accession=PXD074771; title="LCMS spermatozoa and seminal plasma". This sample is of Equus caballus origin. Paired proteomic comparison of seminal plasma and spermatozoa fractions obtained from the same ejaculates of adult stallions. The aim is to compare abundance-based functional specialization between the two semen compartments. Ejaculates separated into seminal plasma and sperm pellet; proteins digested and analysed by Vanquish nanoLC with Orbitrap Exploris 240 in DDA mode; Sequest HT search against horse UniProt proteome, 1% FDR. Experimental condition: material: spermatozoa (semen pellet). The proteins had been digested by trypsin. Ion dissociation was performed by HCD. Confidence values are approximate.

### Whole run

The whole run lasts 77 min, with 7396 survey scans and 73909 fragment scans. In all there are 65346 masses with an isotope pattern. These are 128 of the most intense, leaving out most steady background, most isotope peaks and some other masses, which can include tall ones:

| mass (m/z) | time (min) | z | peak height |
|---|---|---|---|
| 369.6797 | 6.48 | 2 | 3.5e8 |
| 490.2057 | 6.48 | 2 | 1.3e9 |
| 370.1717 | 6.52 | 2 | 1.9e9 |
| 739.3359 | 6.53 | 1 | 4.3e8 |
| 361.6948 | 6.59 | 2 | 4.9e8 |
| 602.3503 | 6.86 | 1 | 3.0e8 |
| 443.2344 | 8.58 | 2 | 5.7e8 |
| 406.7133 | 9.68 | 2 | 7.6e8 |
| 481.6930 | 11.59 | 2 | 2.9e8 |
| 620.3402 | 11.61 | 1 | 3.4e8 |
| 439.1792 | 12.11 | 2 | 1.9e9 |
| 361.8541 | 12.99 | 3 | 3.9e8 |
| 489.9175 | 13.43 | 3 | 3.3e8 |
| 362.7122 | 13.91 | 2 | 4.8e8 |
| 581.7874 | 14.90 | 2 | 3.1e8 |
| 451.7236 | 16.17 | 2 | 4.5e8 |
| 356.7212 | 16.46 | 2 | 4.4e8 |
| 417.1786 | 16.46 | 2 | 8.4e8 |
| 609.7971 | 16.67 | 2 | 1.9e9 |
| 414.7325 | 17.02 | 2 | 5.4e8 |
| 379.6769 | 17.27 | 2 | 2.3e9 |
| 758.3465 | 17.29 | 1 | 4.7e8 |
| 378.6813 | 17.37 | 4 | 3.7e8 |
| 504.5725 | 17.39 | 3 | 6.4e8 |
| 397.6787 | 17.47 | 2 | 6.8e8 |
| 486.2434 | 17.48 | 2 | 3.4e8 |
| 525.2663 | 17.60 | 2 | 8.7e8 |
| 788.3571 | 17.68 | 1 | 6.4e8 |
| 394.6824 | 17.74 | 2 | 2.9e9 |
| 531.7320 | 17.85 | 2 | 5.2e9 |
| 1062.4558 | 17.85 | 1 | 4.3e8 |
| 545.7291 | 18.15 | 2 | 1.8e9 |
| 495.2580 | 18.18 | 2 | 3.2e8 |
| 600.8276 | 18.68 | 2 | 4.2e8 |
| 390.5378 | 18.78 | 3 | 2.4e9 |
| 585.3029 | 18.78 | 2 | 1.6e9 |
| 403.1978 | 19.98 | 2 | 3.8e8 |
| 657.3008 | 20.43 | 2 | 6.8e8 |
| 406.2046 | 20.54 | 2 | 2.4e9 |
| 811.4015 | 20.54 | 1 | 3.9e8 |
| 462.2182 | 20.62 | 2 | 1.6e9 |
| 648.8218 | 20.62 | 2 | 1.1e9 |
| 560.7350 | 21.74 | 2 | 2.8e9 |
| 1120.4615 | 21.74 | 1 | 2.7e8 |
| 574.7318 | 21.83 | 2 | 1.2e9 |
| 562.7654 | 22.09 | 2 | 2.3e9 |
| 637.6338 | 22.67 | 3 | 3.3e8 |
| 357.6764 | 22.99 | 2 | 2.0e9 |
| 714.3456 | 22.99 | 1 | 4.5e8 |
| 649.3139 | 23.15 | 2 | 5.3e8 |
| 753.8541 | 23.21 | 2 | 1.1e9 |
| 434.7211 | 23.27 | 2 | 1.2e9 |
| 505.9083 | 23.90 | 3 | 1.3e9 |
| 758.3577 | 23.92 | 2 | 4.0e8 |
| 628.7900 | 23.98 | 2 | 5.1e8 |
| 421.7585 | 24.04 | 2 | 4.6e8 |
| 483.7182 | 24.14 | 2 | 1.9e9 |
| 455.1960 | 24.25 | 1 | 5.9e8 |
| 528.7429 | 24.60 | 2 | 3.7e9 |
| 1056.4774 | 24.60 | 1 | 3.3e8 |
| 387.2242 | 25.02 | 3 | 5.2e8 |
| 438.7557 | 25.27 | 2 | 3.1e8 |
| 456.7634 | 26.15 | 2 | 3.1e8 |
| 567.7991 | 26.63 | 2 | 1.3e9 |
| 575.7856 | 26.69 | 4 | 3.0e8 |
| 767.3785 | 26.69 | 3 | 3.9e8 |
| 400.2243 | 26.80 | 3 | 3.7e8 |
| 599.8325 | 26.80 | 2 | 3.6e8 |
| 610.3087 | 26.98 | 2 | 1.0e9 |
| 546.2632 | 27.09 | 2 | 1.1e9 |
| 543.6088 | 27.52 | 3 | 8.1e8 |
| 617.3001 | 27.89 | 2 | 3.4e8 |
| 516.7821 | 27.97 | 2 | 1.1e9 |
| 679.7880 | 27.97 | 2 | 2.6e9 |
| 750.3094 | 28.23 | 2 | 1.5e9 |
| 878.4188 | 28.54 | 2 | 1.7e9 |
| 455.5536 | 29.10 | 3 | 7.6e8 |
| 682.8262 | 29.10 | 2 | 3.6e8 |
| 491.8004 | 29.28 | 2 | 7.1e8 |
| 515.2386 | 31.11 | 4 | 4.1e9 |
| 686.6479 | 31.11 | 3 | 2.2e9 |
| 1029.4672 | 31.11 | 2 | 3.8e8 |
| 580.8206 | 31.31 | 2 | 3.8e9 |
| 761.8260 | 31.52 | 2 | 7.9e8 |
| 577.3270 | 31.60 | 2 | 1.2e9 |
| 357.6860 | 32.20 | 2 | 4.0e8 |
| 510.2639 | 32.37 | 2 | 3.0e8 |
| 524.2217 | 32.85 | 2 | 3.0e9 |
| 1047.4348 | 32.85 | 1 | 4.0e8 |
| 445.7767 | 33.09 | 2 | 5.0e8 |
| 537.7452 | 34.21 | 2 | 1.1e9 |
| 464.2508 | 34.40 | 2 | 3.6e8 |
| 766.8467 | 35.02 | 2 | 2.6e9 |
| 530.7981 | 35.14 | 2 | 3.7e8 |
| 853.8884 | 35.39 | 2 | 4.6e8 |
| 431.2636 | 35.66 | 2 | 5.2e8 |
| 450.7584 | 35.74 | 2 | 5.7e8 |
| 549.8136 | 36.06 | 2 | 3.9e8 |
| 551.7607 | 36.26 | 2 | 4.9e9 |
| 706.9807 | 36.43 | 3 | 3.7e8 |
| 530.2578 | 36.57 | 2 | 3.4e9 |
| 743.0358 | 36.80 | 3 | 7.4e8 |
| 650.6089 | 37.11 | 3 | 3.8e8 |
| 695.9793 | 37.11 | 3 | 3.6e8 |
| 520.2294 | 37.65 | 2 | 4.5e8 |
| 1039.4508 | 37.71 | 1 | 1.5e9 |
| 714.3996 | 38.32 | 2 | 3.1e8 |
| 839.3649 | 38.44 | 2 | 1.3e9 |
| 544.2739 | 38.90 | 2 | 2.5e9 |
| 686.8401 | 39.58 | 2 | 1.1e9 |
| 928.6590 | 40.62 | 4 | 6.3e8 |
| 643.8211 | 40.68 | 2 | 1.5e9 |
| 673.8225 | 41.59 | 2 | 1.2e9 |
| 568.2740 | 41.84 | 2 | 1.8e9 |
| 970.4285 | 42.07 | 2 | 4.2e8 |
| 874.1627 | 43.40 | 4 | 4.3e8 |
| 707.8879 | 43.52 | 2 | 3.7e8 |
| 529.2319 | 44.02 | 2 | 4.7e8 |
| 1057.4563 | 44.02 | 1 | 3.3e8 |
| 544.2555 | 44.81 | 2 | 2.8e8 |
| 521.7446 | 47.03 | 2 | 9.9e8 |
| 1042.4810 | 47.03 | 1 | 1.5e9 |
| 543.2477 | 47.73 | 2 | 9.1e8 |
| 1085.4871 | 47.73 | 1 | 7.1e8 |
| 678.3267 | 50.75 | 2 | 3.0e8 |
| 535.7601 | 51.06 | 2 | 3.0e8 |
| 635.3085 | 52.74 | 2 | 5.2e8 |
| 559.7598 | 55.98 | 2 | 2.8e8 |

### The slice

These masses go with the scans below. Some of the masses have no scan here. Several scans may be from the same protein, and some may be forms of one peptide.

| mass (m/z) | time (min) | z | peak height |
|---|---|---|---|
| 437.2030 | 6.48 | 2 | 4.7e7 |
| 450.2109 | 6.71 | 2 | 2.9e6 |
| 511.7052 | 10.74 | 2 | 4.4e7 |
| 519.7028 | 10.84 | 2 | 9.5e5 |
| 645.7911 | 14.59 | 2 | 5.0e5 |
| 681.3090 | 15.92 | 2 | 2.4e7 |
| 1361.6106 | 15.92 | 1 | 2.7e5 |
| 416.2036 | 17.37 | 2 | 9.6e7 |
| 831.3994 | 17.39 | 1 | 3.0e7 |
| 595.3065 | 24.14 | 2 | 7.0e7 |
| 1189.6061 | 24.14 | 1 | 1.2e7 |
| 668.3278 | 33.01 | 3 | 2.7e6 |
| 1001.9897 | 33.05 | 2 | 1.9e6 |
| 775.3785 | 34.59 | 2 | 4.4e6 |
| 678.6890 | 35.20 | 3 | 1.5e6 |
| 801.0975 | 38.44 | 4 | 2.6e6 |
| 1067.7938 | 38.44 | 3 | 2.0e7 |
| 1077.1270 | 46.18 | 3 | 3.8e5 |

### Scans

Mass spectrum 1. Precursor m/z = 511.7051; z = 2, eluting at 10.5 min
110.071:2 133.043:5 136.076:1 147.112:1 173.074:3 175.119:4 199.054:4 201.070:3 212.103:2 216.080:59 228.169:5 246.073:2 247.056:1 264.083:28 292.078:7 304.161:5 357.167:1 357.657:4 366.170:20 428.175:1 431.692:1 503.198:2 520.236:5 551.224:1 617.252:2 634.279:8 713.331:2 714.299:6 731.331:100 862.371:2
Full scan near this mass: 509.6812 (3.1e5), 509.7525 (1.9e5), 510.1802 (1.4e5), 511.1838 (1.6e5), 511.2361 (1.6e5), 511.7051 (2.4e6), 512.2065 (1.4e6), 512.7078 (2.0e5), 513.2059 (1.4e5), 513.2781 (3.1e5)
Fragment assignments:
175.119 → y1 +R
304.161 → y2 +E
520.236 → y4 +SE
634.279 → y5 +N
731.331 → y6 +P
366.170 → y6^2+
862.371 → y7 +M
431.692 → y7^2+
292.078 → b2 +C(+57.02)M
617.252 → y5-NH3
714.299 → y6-NH3
357.167 → y6-H2O^2+
357.657 → y6-NH3^2+
133.043 → a1
264.083 → a2
212.103 → internal PN
428.175 → internal PNSE
Rank 1: C(+57.02)MPNSEER - very strong
Protein: Lactotransferrin (LTF, O77811)

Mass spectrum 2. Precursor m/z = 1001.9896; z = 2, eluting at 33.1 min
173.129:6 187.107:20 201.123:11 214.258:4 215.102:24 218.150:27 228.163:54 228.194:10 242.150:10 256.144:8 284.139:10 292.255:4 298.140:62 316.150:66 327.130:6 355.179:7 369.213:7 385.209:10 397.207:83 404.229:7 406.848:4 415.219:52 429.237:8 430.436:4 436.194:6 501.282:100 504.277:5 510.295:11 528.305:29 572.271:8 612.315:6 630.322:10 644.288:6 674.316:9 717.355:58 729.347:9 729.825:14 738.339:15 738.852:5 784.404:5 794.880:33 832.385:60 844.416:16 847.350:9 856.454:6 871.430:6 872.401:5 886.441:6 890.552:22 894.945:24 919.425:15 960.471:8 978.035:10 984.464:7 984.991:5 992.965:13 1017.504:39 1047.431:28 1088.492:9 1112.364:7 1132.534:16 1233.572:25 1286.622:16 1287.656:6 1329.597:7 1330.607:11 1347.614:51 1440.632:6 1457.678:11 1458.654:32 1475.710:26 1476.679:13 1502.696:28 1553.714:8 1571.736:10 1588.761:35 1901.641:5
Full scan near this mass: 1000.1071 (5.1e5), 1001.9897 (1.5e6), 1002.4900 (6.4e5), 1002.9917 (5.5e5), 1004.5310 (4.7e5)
Fragment assignments:
218.150 → y2 +AK
404.229 → y3 +W
501.282 → y4 +P
630.322 → y5 +E
717.355 → y6 +S
832.385 → y7 +N(+0.98)
960.471 → y8 +K
1017.504 → y9 +G
1132.534 → y10 +D
1233.572 → y11 +T
1347.614 → y12 +N
674.316 → y12^2+
738.339 → y13^2+ +Q
1588.761 → y14 +L
794.880 → y14^2+
844.416 → y15^2+ +V
894.945 → y16^2+ +T
215.102 → b2 +DV
316.150 → b3 +T
415.219 → b4 +V
528.305 → b5 +L
1286.622 → b12
1502.696 → b14 +SE
201.123 → y2-NH3
612.315 → y5-H2O
1329.597 → y12-H2O
1330.607 → y12-NH3
1457.678 → y13-H2O
1458.654 → y13-NH3
729.347 → y13-H2O^2+
729.825 → y13-NH3^2+
1571.736 → y14-NH3
298.140 → b3-H2O
397.207 → b4-H2O
510.295 → b5-H2O
187.107 → a2
242.150 → internal LQ
256.144 → internal PW-CO
284.139 → internal PW
355.179 → internal PWA
Rank 1: DVTVLQNTDGKN(+0.98)SEPWAK - very strong
Protein: Lactotransferrin (LTF, O77811)

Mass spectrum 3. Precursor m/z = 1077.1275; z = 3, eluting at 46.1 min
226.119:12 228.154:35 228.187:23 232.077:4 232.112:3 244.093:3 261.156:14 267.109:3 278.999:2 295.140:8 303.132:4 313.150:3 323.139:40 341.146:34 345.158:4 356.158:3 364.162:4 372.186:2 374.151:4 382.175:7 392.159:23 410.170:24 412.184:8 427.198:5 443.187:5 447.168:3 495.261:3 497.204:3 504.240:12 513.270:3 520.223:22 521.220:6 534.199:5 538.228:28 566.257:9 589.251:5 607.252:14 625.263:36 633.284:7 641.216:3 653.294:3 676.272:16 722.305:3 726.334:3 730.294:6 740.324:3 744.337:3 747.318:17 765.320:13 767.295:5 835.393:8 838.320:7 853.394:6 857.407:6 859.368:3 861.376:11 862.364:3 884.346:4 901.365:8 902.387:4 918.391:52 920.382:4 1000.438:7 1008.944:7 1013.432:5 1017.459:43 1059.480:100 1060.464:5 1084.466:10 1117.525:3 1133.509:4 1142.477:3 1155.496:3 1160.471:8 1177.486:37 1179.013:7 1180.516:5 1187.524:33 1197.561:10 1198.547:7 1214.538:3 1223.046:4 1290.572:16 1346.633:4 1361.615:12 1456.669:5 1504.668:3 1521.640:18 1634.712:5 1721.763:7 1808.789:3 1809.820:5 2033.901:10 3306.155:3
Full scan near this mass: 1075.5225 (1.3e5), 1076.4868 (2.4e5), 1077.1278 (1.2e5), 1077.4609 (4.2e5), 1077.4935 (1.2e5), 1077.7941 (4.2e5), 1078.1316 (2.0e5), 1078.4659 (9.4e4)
Fragment assignments:
261.156 → y2 +NK
504.240 → y4 +NE
633.284 → y5 +E
747.318 → y6 +N
861.376 → y7 +N
918.391 → y8 +G
1017.459 → y9 +V
1177.486 → y10 +C(+57.02)
589.251 → y10^2+
1290.572 → y11 +L
1361.615 → y12 +A
1521.640 → y13 +C(+57.02)
1634.712 → y14 +L
1721.763 → y15 +S
1808.789 → y16 +S
2033.901 → y18 +PQ
1187.524 → y22^2+
1223.046 → y23^2+ +A
323.139 → b2 +(+27.99)-FF
410.170 → b3 +S
538.228 → b4 +Q
625.263 → b5 +S
372.186 → y3-H2O
730.294 → y6-NH3
901.365 → y8-NH3
1000.438 → y9-NH3
1160.471 → y10-NH3
1008.944 → y18-NH3^2+
1179.013 → y22-NH3^2+
1214.538 → y23-NH3^2+
392.159 → b3-H2O
520.223 → b4-H2O
607.252 → b5-H2O
838.320 → b7-H2O
295.140 → a2
382.175 → a3
226.119 → internal PQ
232.077 → internal C(+57.02)A
244.093 → internal NE
303.132 → internal SQS
313.150 → internal PQS
341.146 → internal DPQ
345.158 → internal LC(+57.02)A
412.184 → internal ADPQ
447.168 → internal QSC(+57.02)A
513.270 → internal PQSSL
566.257 → internal PGADPQ
Rank 1: (+27.99)-FFSQSC(+57.02)APGADPQSSLC(+57.02)ALC(+57.02)VGNNENENK - strong
Protein: Lactotransferrin (LTF, O77811)

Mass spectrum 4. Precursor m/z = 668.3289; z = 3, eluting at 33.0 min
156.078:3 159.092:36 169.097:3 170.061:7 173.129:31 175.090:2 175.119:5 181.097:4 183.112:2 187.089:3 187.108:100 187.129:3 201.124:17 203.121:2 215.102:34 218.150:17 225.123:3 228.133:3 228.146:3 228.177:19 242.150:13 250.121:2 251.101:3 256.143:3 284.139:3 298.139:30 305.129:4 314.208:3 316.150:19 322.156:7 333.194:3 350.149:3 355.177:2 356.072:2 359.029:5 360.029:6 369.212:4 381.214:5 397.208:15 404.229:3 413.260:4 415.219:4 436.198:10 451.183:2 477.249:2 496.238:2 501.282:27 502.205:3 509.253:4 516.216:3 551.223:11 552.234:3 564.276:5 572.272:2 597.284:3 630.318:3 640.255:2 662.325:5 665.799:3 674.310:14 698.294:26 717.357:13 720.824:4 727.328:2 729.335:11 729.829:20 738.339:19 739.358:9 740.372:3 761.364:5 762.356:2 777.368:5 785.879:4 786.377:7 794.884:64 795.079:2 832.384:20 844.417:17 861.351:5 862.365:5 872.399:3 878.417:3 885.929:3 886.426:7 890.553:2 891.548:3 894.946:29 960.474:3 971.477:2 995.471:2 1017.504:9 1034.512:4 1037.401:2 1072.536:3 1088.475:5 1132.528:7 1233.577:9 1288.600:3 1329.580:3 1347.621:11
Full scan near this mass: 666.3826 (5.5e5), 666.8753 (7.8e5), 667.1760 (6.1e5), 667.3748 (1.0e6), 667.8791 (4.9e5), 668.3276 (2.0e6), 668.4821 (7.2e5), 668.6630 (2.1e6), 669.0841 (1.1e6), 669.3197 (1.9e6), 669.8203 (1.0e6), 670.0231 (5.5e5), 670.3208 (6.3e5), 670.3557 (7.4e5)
Same neutral mass as scan 2, at another charge and at about the same time. Recurring here: that scan's y10, y11, y12, y12^2+, y13^2+, y14^2+, y15^2+ and y16^2+.
Fragment assignments:
218.150 → y2 +AK
404.229 → y3 +W
501.282 → y4 +P
630.318 → y5 +E
717.357 → y6 +S
832.384 → y7 +N(+0.98)
960.474 → y8 +K
1017.504 → y9 +G
509.253 → y9^2+
1132.528 → y10 +D
1233.577 → y11 +T
1347.621 → y12 +N
674.310 → y12^2+
738.339 → y13^2+ +Q
794.884 → y14^2+ +L
844.417 → y15^2+ +V
894.946 → y16^2+ +T
215.102 → b2 +DV
316.150 → b3 +T
415.219 → b4 +V
201.124 → y2-NH3
665.799 → y12-NH3^2+
729.335 → y13-H2O^2+
729.829 → y13-NH3^2+
785.879 → y14-H2O^2+
786.377 → y14-NH3^2+
885.929 → y16-H2O^2+
886.426 → y16-NH3^2+
298.139 → b3-H2O
397.208 → b4-H2O
187.108 → a2
662.325 → prec-H2O^3+
242.150 → internal LQ
256.143 → internal PW-CO
284.139 → internal PW
314.208 → internal TVL
355.177 → internal PWA
159.092 → immonium W
Rank 1: DVTVLQNTDGKN(+0.98)SEPWAK - very strong
Protein: Lactotransferrin (LTF, O77811)

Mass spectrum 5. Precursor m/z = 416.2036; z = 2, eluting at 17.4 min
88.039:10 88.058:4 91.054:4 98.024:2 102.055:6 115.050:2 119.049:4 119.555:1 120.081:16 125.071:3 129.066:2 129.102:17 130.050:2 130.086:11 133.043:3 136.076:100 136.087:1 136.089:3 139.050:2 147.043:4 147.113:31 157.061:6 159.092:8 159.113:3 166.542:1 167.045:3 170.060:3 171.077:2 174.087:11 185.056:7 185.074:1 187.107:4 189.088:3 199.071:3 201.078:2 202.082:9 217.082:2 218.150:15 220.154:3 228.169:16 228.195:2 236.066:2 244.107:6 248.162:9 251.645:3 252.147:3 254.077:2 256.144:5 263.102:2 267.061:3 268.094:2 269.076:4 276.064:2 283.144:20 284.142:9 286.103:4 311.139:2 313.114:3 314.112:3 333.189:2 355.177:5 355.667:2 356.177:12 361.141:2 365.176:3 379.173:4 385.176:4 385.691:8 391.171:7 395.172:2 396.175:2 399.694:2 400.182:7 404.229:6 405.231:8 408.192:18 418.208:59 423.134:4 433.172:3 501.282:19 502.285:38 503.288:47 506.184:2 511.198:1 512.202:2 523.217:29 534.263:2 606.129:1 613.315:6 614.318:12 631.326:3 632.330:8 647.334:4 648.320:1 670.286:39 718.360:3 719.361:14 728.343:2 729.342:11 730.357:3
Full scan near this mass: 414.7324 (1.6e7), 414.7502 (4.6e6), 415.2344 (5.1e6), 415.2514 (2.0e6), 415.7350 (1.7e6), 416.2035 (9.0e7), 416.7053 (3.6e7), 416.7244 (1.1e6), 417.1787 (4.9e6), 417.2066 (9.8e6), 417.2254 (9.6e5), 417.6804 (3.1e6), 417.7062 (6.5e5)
Compared with scan 2, the neutral mass is about 1171.57 Da lighter. Shared peaks include that scan's y2, y3 and y4.
Fragment assignments:
147.113 → y1 +K
218.150 → y2 +A
404.229 → y3 +W
501.282 → y4 +P
202.082 → b2 +NS
129.102 → y1-H2O
130.086 → y1-NH3
185.056 → b2-NH3
313.114 → b3-H2O
174.087 → a2
102.055 → immonium E
159.092 → immonium W
Rank 1: NSEPWAK - strong
Protein: Lactotransferrin (LTF, O77811)

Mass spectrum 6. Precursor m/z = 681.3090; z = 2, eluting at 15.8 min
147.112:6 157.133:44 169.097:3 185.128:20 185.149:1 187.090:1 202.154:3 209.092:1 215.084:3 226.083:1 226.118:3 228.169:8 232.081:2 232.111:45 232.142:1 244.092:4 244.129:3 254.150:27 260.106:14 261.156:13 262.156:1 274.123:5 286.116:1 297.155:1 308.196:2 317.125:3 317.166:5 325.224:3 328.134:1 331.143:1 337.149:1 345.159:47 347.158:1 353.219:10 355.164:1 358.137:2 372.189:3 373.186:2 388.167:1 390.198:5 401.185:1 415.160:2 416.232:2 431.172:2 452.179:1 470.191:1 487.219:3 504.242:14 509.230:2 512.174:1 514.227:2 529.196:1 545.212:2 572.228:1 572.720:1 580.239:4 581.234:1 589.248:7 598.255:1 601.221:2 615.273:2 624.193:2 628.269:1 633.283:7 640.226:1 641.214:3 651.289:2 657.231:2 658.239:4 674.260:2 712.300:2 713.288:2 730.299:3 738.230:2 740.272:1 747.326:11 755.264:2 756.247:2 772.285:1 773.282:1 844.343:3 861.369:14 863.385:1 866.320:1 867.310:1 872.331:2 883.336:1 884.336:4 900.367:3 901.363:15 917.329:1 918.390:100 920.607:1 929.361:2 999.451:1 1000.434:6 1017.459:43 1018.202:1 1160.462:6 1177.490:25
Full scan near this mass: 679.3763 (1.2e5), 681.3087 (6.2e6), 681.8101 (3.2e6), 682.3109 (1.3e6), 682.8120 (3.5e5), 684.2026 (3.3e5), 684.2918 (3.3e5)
Relative to scan 3, this peptide measures about 1867.76 Da lighter. The peaks in common include that scan's y4, y5, y6, y7, y8, y9, y10 and y10^2+.
Fragment assignments:
147.112 → y1 +K
261.156 → y2 +N
390.198 → y3 +E
504.242 → y4 +N
633.283 → y5 +E
747.326 → y6 +N
861.369 → y7 +N
918.390 → y8 +G
1017.459 → y9 +V
509.230 → y9^2+
1177.490 → y10 +C(+57.02)
589.248 → y10^2+
185.128 → b2 +AL
345.159 → b3 +C(+57.02)
244.129 → y2-NH3
372.189 → y3-H2O
487.219 → y4-NH3
615.273 → y5-H2O
730.299 → y6-NH3
844.343 → y7-NH3
901.363 → y8-NH3
999.451 → y9-H2O
1000.434 → y9-NH3
1160.462 → y10-NH3
580.239 → y10-H2O^2+
157.133 → a2
317.166 → a3
226.083 → internal NE-H2O
232.111 → internal C(+57.02)V-CO
244.092 → internal NE
260.106 → internal C(+57.02)V
274.123 → internal LC(+57.02)
286.116 → internal GNN
358.137 → internal NNE
415.160 → internal GNNE
431.172 → internal C(+57.02)VGN
Rank 1: ALC(+57.02)VGNNENENK - very strong
Protein: Lactotransferrin (LTF, O77811)

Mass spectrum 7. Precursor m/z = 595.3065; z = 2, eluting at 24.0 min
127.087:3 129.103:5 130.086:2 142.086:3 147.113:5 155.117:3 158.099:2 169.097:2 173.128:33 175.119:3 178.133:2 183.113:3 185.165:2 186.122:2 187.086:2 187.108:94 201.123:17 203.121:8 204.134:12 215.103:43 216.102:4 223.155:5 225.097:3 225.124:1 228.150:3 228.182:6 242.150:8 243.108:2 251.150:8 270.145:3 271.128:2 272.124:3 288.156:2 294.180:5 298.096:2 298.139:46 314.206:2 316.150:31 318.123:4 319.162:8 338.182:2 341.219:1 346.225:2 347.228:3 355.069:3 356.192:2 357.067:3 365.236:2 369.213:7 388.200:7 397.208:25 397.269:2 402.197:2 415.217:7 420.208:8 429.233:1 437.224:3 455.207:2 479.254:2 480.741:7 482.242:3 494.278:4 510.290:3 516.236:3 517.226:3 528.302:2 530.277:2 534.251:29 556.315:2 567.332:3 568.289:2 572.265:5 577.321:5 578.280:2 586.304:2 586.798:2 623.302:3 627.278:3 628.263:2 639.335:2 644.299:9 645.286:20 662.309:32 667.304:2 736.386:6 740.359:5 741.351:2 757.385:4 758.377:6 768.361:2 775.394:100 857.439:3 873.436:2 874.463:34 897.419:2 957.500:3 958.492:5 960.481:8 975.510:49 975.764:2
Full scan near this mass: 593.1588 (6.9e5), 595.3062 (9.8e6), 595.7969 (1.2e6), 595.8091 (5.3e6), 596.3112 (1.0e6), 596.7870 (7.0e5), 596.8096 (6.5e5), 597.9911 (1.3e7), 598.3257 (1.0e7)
Against scan 2, the neutral mass is about 813.37 Da lighter. Recurring here: that scan's b2, b3, b4 and b5. Shifted by that mass: scan 2's y9 to 204.134 (y2 here), y10 to 319.162 (y3 here), y11 to 420.208 (y4 here), y12 to 534.251 (y5 here), y14 to 775.394 (y7 here).
Fragment assignments:
147.113 → y1 +K
204.134 → y2 +G
319.162 → y3 +D
420.208 → y4 +T
534.251 → y5 +N
662.309 → y6 +Q
775.394 → y7 +L
388.200 → y7^2+
874.463 → y8 +V
975.510 → y9 +T
215.103 → b2 +DV
316.150 → b3 +T
415.217 → b4 +V
528.302 → b5 +L
129.103 → y1-H2O
130.086 → y1-NH3
186.122 → y2-H2O
402.197 → y4-H2O
516.236 → y5-H2O
517.226 → y5-NH3
644.299 → y6-H2O
645.286 → y6-NH3
757.385 → y7-H2O
857.439 → y8-NH3
957.500 → y9-H2O
958.492 → y9-NH3
479.254 → y9-H2O^2+
298.139 → b3-H2O
397.208 → b4-H2O
510.290 → b5-H2O
639.335 → b6-NH3
187.108 → a2
288.156 → a3
586.304 → prec-H2O^2+
586.798 → prec-NH3^2+
173.128 → internal VT-CO
183.113 → internal VT-H2O
201.123 → internal VT
242.150 → internal LQ
243.108 → internal QN
314.206 → internal TVL
341.219 → internal VLQ
356.192 → internal LQN
Rank 1: DVTVLQNTDGK - very strong
Protein: Lactotransferrin (LTF, O77811)

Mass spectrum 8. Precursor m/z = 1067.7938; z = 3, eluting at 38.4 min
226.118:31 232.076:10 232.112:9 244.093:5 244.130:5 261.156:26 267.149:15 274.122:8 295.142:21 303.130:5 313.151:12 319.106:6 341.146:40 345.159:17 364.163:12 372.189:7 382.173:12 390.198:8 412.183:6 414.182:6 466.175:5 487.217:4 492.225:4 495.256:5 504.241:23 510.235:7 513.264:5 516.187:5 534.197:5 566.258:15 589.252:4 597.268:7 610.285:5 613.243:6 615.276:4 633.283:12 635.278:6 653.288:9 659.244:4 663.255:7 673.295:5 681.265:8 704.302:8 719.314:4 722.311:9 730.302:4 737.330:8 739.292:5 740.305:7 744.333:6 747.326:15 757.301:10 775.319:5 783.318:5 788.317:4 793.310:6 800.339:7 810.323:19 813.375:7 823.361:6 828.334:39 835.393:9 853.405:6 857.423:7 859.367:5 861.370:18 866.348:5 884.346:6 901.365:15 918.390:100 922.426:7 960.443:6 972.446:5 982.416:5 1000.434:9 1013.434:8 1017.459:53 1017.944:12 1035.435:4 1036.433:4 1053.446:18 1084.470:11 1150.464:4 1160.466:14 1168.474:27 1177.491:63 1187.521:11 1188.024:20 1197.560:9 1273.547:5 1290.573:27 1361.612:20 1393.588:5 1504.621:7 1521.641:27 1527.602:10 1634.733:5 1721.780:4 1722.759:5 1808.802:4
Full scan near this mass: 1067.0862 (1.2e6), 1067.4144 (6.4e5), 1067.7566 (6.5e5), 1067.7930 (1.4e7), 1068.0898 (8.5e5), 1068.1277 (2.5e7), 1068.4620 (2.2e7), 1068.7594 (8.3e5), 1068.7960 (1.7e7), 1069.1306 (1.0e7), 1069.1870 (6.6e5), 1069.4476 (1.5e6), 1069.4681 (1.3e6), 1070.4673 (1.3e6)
Against scan 3, the neutral mass is about 28.00 Da lighter. Recurring here: that scan's y10, y10^2+, y11, y12, y13, y14, y16 and y22^2+. Shifted by that mass: that scan's b2 to 295.142, b3 to 382.173, b4 to 510.235, b5 to 597.268.
Fragment assignments:
261.156 → y2 +NK
390.198 → y3 +E
504.241 → y4 +N
633.283 → y5 +E
747.326 → y6 +N
861.370 → y7 +N
918.390 → y8 +G
1017.459 → y9 +V
1177.491 → y10 +C(+57.02)
589.252 → y10^2+
1290.573 → y11 +L
1361.612 → y12 +A
1521.641 → y13 +C(+57.02)
1634.733 → y14 +L
1808.802 → y16 +SS
1187.521 → y22^2+
295.142 → b2 +FF
382.173 → b3 +S
510.235 → b4 +Q
597.268 → b5 +S
757.301 → b6 +C(+57.02)
828.334 → b7 +A
982.416 → b9 +PG
1053.446 → b10 +A
1168.474 → b11 +D
1393.588 → b13 +PQ
244.130 → y2-NH3
372.189 → y3-H2O
487.217 → y4-NH3
615.276 → y5-H2O
730.302 → y6-NH3
901.365 → y8-NH3
1000.434 → y9-NH3
1160.466 → y10-NH3
1273.547 → y11-NH3
1504.621 → y13-NH3
364.163 → b3-H2O
492.225 → b4-H2O
739.292 → b6-H2O
810.323 → b7-H2O
1035.435 → b10-H2O
1150.464 → b11-H2O
267.149 → a2
800.339 → a7
226.118 → internal PQ
232.076 → internal C(+57.02)A
244.093 → internal NE
274.122 → internal LC(+57.02)
303.130 → internal SQS
313.151 → internal PQS
319.106 → internal SC(+57.02)A
341.146 → internal DPQ
345.159 → internal LC(+57.02)A
412.183 → internal ADPQ
513.264 → internal PQSSL
566.258 → internal PGADPQ
673.295 → internal PQSSLC(+57.02)
1036.433 → b10-H2O iso1
1188.024 → y22^2+ iso1
Rank 1: FFSQSC(+57.02)APGADPQSSLC(+57.02)ALC(+57.02)VGNNENENK - very strong
Protein: Lactotransferrin (LTF, O77811)

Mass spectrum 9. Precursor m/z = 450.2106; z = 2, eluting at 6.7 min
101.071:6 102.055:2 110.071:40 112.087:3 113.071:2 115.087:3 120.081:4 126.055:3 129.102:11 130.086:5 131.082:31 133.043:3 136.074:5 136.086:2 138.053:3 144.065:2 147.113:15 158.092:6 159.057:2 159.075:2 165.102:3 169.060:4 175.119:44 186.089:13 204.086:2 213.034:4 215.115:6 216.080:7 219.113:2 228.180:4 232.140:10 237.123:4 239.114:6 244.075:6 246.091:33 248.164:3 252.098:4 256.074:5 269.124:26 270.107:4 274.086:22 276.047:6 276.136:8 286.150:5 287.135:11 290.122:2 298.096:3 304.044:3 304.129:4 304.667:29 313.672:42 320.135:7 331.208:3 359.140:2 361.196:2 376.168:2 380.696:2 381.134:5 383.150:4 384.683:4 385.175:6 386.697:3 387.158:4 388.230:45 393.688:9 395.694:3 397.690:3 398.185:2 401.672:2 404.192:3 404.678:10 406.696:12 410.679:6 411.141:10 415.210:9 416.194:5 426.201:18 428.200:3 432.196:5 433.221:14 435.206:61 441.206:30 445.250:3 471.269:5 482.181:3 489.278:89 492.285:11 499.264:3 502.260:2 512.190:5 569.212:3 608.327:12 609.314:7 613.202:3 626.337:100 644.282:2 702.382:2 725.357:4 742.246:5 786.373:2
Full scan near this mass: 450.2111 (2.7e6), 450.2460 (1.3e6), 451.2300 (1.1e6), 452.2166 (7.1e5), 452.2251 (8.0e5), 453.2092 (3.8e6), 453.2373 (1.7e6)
Fragment assignments:
175.119 → y1 +R
232.140 → y2 +G
331.208 → y3 +V
388.230 → y4 +G
489.278 → y5 +T
626.337 → y6 +H
313.672 → y6^2+
786.373 → y7 +C(+57.02)
393.688 → y7^2+
274.086 → b2 +(+26.02)-SC(+57.02)
411.141 → b3 +H
512.190 → b4 +T
569.212 → b5 +G
158.092 → y1-NH3
215.115 → y2-NH3
471.269 → y5-H2O
608.327 → y6-H2O
609.314 → y6-NH3
304.667 → y6-H2O^2+
384.683 → y7-H2O^2+
385.175 → y7-NH3^2+
256.074 → b2-H2O
246.091 → a2
383.150 → a3
441.206 → prec-H2O^2+
131.082 → internal TG-CO
159.075 → internal TG
239.114 → internal HT
298.096 → internal C(+57.02)H
110.071 → immonium H
112.087 → immonium R-NH3
133.043 → immonium C(cam)
Rank 1: (+26.02)-SC(+57.02)HTGVGR - strong
Protein: Lactotransferrin (LTF, O77811)

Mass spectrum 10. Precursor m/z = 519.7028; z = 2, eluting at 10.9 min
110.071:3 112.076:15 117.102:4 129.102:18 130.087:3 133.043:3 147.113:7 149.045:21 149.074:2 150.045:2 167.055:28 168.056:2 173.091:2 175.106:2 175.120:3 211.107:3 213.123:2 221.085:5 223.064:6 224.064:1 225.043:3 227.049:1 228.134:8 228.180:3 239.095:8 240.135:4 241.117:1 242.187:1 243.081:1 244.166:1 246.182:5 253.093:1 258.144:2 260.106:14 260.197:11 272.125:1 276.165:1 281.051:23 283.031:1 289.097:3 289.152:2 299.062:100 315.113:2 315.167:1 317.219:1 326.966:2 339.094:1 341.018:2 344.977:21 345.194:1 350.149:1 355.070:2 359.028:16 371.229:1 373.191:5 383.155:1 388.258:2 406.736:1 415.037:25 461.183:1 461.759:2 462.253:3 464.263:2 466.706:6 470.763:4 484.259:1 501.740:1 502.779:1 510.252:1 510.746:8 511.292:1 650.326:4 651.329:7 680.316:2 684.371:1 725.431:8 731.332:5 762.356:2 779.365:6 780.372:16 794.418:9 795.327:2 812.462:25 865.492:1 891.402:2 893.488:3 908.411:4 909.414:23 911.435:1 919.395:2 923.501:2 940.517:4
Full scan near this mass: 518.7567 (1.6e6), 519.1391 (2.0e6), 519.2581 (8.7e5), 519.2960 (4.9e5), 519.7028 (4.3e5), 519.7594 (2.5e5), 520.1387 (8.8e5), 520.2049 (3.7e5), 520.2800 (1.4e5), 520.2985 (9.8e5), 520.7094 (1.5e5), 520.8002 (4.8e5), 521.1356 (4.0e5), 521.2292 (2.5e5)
Fragment assignments:
175.120 → y1 +R
731.332 → y6
133.043 → a1
Rank 1: C(+57.02)M(+15.99)PNSEER - strong
Protein: Lactotransferrin (LTF, O77811)

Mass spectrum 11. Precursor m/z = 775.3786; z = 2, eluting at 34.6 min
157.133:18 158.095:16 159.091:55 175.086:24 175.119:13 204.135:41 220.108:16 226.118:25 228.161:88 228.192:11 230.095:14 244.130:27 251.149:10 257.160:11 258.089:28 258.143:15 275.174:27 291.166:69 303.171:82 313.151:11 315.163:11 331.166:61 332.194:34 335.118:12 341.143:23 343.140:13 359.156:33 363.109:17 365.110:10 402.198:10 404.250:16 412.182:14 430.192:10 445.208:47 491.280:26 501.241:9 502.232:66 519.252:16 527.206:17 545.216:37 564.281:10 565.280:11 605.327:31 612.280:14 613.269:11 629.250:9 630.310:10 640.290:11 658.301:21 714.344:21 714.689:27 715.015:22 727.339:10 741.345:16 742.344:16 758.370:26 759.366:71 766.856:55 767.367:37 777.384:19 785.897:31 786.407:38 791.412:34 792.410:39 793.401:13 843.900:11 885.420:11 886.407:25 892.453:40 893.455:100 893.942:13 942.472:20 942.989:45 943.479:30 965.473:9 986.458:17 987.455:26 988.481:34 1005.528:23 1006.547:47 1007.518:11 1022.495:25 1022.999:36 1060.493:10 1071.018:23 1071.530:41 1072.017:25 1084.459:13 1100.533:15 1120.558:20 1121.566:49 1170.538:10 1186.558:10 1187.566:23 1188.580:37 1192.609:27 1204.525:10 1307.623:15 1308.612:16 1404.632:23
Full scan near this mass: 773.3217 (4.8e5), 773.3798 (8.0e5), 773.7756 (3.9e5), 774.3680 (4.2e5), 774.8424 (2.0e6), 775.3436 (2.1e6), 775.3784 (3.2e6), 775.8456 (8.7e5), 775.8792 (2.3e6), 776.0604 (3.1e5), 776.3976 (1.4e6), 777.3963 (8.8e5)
Fragment assignments:
204.135 → y2 +GK
291.166 → y3 +S
404.250 → y4 +L
491.280 → y5 +S
605.327 → y6 +N
791.412 → y7 +W
892.453 → y8 +T
1005.528 → y9 +L
1120.558 → y10 +D
244.130 → b2 +(+27.99)-KS
359.156 → b3 +D
430.192 → b4 +A
545.216 → b5 +D
658.301 → b6 +L
759.366 → b7 +T
630.310 → b11^2+
226.118 → b2-H2O
341.143 → b3-H2O
412.182 → b4-H2O
527.206 → b5-H2O
640.290 → b6-H2O
741.345 → b7-H2O
331.166 → a3
402.198 → a4
766.856 → prec-NH3^2+
258.143 → internal LSG
159.091 → immonium W
Rank 1: (+27.99)-KSDADLTWNSLSGK - moderate / KS(+27.99)DADLTWNSLSGK - very weak
Protein: Lactotransferrin (LTF, O77811)

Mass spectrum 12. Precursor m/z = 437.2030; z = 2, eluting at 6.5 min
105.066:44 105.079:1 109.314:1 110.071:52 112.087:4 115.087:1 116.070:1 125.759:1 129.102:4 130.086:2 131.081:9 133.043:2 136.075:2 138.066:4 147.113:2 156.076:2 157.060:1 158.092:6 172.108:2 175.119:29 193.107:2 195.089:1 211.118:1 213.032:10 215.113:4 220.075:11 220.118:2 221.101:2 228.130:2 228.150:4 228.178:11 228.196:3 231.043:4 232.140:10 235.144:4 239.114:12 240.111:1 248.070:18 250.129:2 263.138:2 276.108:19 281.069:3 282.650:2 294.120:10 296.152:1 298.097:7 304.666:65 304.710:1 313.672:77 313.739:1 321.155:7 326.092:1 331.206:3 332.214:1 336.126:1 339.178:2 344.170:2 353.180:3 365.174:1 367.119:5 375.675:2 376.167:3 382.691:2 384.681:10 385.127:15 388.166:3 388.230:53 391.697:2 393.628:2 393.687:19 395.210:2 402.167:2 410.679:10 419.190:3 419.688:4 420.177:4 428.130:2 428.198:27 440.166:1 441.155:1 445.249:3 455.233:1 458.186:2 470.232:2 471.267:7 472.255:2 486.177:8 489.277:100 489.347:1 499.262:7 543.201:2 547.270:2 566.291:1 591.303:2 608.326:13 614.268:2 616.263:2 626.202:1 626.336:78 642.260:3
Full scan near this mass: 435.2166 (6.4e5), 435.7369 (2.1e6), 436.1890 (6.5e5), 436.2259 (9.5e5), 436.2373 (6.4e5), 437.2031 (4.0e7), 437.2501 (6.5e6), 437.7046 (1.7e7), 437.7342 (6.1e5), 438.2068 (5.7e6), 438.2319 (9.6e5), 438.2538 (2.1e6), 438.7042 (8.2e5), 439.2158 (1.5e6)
Relative to scan 9, the neutral mass is about 26.02 Da lighter. Recurring here: scan 9's y1, y2, y3, y4, y5, y6, y6^2+ and y7^2+. Shifted by that mass: that scan's b2 to 248.070, b3 to 385.127, b4 to 486.177, b5 to 543.201.
Fragment assignments:
175.119 → y1 +R
232.140 → y2 +G
331.206 → y3 +V
388.230 → y4 +G
489.277 → y5 +T
626.336 → y6 +H
313.672 → y6^2+
393.687 → y7^2+ +C(+57.02)
248.070 → b2 +SC(+57.02)
385.127 → b3 +H
486.177 → b4 +T
543.201 → b5 +G
642.260 → b6 +V
158.092 → y1-NH3
215.113 → y2-NH3
471.267 → y5-H2O
472.255 → y5-NH3
608.326 → y6-H2O
304.666 → y6-H2O^2+
384.681 → y7-H2O^2+
367.119 → b3-H2O
220.075 → a2
614.268 → a6
428.198 → prec-H2O^2+
211.118 → internal HT-CO
221.101 → internal HT-H2O
239.114 → internal HT
298.097 → internal C(+57.02)H
110.071 → immonium H
112.087 → immonium R-NH3
133.043 → immonium C(cam)
Rank 1: SC(+57.02)HTGVGR - very strong
Protein: Lactotransferrin (LTF, O77811)

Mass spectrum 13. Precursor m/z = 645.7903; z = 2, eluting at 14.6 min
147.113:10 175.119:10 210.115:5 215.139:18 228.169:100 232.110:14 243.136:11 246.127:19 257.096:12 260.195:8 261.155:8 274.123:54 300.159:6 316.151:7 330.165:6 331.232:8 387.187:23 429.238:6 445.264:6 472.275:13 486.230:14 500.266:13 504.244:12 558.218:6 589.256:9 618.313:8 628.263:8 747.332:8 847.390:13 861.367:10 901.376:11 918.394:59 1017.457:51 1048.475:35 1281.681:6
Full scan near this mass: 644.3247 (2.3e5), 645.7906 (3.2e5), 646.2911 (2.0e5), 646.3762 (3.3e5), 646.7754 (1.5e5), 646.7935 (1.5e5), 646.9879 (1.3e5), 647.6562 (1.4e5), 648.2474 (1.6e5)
Against scan 6, the neutral mass is about 71.04 Da lighter. The peaks in common include that scan's y1, y2, y4, y6, y7, y8, y9 and y10^2+. Shifted by that mass: scan 6's b3 to 274.123 (b2 here).
Fragment assignments:
147.113 → y1 +K
261.155 → y2 +N
504.244 → y4 +NE
747.332 → y6 +NE
861.367 → y7 +N
918.394 → y8 +G
1017.457 → y9 +V
589.256 → y10^2+ +C(+57.02)
274.123 → b2 +LC(+57.02)
901.376 → b8
486.230 → y4-H2O
246.127 → a2
Rank 1: LC(+57.02)VGNNENENK - very strong
Protein: Lactotransferrin (LTF, O77811)

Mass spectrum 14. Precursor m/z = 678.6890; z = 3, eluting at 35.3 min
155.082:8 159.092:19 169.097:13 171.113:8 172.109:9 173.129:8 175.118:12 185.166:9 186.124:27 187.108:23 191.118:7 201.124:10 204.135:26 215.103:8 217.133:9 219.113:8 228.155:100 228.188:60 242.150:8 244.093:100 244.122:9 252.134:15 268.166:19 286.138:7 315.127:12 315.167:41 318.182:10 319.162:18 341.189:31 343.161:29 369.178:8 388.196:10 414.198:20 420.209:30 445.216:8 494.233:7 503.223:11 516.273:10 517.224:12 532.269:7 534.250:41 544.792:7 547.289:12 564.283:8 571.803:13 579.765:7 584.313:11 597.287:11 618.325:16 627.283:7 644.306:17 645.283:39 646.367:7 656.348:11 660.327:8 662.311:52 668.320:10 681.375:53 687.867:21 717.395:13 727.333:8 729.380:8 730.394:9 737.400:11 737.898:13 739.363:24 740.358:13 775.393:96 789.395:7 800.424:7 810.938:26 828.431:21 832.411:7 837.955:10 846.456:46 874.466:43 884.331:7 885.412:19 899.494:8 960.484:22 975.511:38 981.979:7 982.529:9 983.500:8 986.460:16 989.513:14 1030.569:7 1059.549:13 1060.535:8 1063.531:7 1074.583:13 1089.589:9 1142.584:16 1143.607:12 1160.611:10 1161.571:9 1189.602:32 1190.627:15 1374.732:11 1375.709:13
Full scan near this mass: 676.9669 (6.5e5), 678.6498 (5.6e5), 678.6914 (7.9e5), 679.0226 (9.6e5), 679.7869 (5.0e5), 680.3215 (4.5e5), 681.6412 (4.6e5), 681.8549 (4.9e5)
Relative to scan 7, the neutral mass is about 844.45 Da heavier. Shared peaks include scan 7's y3, y4, y5, y6, y7, y7^2+, y8 and y9. Shifted by that mass: that scan's b2 to 1059.549 (b10 here), b3 to 1160.611 (b11 here).
Fragment assignments:
204.135 → y2 +GK
319.162 → y3 +D
420.209 → y4 +T
534.250 → y5 +N
662.311 → y6 +Q
775.393 → y7 +L
388.196 → y7^2+
874.466 → y8 +V
975.511 → y9 +T
1074.583 → y10 +V
1189.602 → y11 +D
1374.732 → y12 +K(+57.02)
687.867 → y12^2+
737.400 → y13^2+ +V
810.938 → y14^2+ +F
846.456 → y15^2+ +A
244.093 → b3 +AGD
343.161 → b4 +V
414.198 → b5 +A
660.327 → b7 +FV
960.484 → b9 +K(+57.02)D
1059.549 → b10 +V
1160.611 → b11 +T
186.124 → y2-H2O
187.108 → y2-NH3
517.224 → y5-NH3
644.306 → y6-H2O
645.283 → y6-NH3
828.431 → b8-NH3
1142.584 → b11-H2O
571.803 → b11-H2O^2+
315.167 → a4
171.113 → internal VA
173.129 → internal VT-CO
191.118 → internal AF-CO
201.124 → internal VT
215.103 → internal DV
219.113 → internal AF
242.150 → internal LQ
286.138 → internal DVA
318.182 → internal VAF
547.289 → internal FVK(+57.02)D
737.898 → y13^2+ iso1
Rank 1: AGDVAFVK(+57.02)DVTVLQNTDGK - strong
Protein: Lactotransferrin (LTF, O77811)

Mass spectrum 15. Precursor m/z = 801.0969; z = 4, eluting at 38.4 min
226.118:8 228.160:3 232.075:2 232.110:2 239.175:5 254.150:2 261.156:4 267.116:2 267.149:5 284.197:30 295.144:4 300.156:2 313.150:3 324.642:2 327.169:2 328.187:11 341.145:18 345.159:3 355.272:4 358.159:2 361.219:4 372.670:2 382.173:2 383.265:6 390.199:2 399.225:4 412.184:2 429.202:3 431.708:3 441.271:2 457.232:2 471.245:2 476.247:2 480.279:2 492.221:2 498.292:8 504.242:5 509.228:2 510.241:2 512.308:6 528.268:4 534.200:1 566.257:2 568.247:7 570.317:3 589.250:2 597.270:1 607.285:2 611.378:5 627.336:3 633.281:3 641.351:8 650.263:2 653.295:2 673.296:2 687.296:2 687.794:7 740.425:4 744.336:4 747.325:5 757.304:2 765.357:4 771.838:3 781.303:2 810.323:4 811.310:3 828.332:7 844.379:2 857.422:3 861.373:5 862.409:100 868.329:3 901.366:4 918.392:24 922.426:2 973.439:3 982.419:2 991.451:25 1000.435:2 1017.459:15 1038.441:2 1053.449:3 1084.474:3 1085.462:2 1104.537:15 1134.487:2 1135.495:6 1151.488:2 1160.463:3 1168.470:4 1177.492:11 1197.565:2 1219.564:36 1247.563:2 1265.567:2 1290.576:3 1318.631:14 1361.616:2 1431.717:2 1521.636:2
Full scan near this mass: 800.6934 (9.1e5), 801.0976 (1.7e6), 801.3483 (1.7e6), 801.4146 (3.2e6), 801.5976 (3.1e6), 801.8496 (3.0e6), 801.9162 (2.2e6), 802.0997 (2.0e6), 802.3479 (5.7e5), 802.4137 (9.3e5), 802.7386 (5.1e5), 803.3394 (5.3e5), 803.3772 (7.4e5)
The same neutral mass as scan 8, in a different charge state and at about the same time. Recurring here: scan 8's y7, y8, y9, y10, y10^2+, y11, y12 and y13.
Fragment assignments:
261.156 → y2 +NK
390.199 → y3 +E
504.242 → y4 +N
633.281 → y5 +E
747.325 → y6 +N
861.373 → y7 +N
918.392 → y8 +G
1017.459 → y9 +V
509.228 → y9^2+
1177.492 → y10 +C(+57.02)
589.250 → y10^2+
1290.576 → y11 +L
1361.616 → y12 +A
1521.636 → y13 +C(+57.02)
295.144 → b2 +FF
382.173 → b3 +S
510.241 → b4 +Q
597.270 → b5 +S
757.304 → b6 +C(+57.02)
828.332 → b7 +A
982.419 → b9 +PG
1053.449 → b10 +A
1168.470 → b11 +D
901.366 → y8-NH3
1000.435 → y9-NH3
1160.463 → y10-NH3
492.221 → b4-H2O
810.323 → b7-H2O
811.310 → b7-NH3
267.149 → a2
226.118 → internal APG
313.150 → internal PQS
341.145 → internal DPQ
345.159 → internal LC(+57.02)A
412.184 → internal ADPQ
566.257 → internal PGADPQ
673.296 → internal PQSSLC(+57.02)
Rank 1: FFSQSC(+57.02)APGADPQSSLC(+57.02)ALC(+57.02)VGNNENENK - very strong
Protein: Lactotransferrin (LTF, O77811)
Probable co-eluting peptide: AVLVDLEPGTMDSVR, 2+, precursor 801.41. Ions: b3 284.197, y3 361.219, b4 383.265, y4 476.247, b5 498.292, y5 607.285, b6 611.378, y7 765.357, y8 862.409, y9 991.451, y10 1104.537, y11 1219.564, y12 1318.631, y13 1431.717

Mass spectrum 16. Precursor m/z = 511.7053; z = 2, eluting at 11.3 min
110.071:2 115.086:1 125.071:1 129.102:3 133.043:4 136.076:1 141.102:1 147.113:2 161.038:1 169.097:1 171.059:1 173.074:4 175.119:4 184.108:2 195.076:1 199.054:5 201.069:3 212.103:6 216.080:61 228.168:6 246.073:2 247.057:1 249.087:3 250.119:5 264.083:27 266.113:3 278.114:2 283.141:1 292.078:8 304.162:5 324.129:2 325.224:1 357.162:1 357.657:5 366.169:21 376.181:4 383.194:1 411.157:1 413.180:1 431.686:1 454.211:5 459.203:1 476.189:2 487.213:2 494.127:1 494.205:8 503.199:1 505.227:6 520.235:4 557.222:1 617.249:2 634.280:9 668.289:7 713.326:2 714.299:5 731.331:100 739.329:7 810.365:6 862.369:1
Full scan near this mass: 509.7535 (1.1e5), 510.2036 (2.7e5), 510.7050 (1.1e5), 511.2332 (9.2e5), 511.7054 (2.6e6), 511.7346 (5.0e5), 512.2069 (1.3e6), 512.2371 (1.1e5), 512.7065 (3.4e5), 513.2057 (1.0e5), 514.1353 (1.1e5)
Same precursor as scan 1. The peaks in common include scan 1's y1, y2, y4, y5, y6, y6^2+, y7 and y7^2+.
Fragment assignments:
175.119 → y1 +R
304.162 → y2 +E
520.235 → y4 +SE
634.280 → y5 +N
731.331 → y6 +P
366.169 → y6^2+
862.369 → y7 +M
431.686 → y7^2+
292.078 → b2 +C(+57.02)M
617.249 → y5-NH3
713.326 → y6-H2O
714.299 → y6-NH3
357.162 → y6-H2O^2+
357.657 → y6-NH3^2+
133.043 → a1
264.083 → a2
557.222 → internal PNSEE
Rank 1: C(+57.02)MPNSEER - very strong
Protein: Lactotransferrin (LTF, O77811)
Probable co-eluting peptide: NPAAYENDK, 2+, precursor 511.23. Ions: y1 147.113, b2 212.103, b3 283.141, y3 376.181, y4 505.227, y5 668.289, y6 739.329, y7 810.365

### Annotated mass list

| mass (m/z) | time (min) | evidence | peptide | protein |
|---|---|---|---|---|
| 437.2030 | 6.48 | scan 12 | SC(+57.02)HTGVGR | LTF |
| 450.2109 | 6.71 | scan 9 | (+26.02)-SC(+57.02)HTGVGR | LTF |
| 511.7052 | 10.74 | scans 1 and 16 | C(+57.02)MPNSEER | LTF |
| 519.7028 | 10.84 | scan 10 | C(+57.02)M(+15.99)PNSEER | LTF |
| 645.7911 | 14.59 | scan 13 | LC(+57.02)VGNNENENK | LTF |
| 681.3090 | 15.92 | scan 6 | ALC(+57.02)VGNNENENK | LTF |
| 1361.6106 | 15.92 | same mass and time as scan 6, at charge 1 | ALC(+57.02)VGNNENENK | LTF |
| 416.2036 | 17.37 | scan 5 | NSEPWAK | LTF |
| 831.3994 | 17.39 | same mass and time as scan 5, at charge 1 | NSEPWAK | LTF |
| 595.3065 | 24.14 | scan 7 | DVTVLQNTDGK | LTF |
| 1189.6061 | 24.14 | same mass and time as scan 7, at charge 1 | DVTVLQNTDGK | LTF |
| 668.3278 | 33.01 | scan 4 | DVTVLQNTDGKN(+0.98)SEPWAK | LTF |
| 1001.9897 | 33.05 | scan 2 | DVTVLQNTDGKN(+0.98)SEPWAK | LTF |
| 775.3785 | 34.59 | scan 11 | (+27.99)-KSDADLTWNSLSGK (site uncertain) | LTF |
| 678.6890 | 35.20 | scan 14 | AGDVAFVK(+57.02)DVTVLQNTDGK | LTF |
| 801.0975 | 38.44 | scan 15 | FFSQSC(+57.02)APGADPQSSLC(+57.02)ALC(+57.02)VGNNENENK | LTF |
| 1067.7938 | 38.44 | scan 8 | FFSQSC(+57.02)APGADPQSSLC(+57.02)ALC(+57.02)VGNNENENK | LTF |
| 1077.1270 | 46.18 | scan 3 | (+27.99)-FFSQSC(+57.02)APGADPQSSLC(+57.02)ALC(+57.02)VGNNENENK | LTF |

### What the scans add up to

- Scans 1, 2, 3, 4, 5, 6, 7, 8, 9, 10, 11, 12, 13, 14, 15 and 16: 10 peptides of Lactotransferrin (LTF, O77811). These scans cover residues 447-460, 462-469, 492-528 and 543-568 of its 695 residues.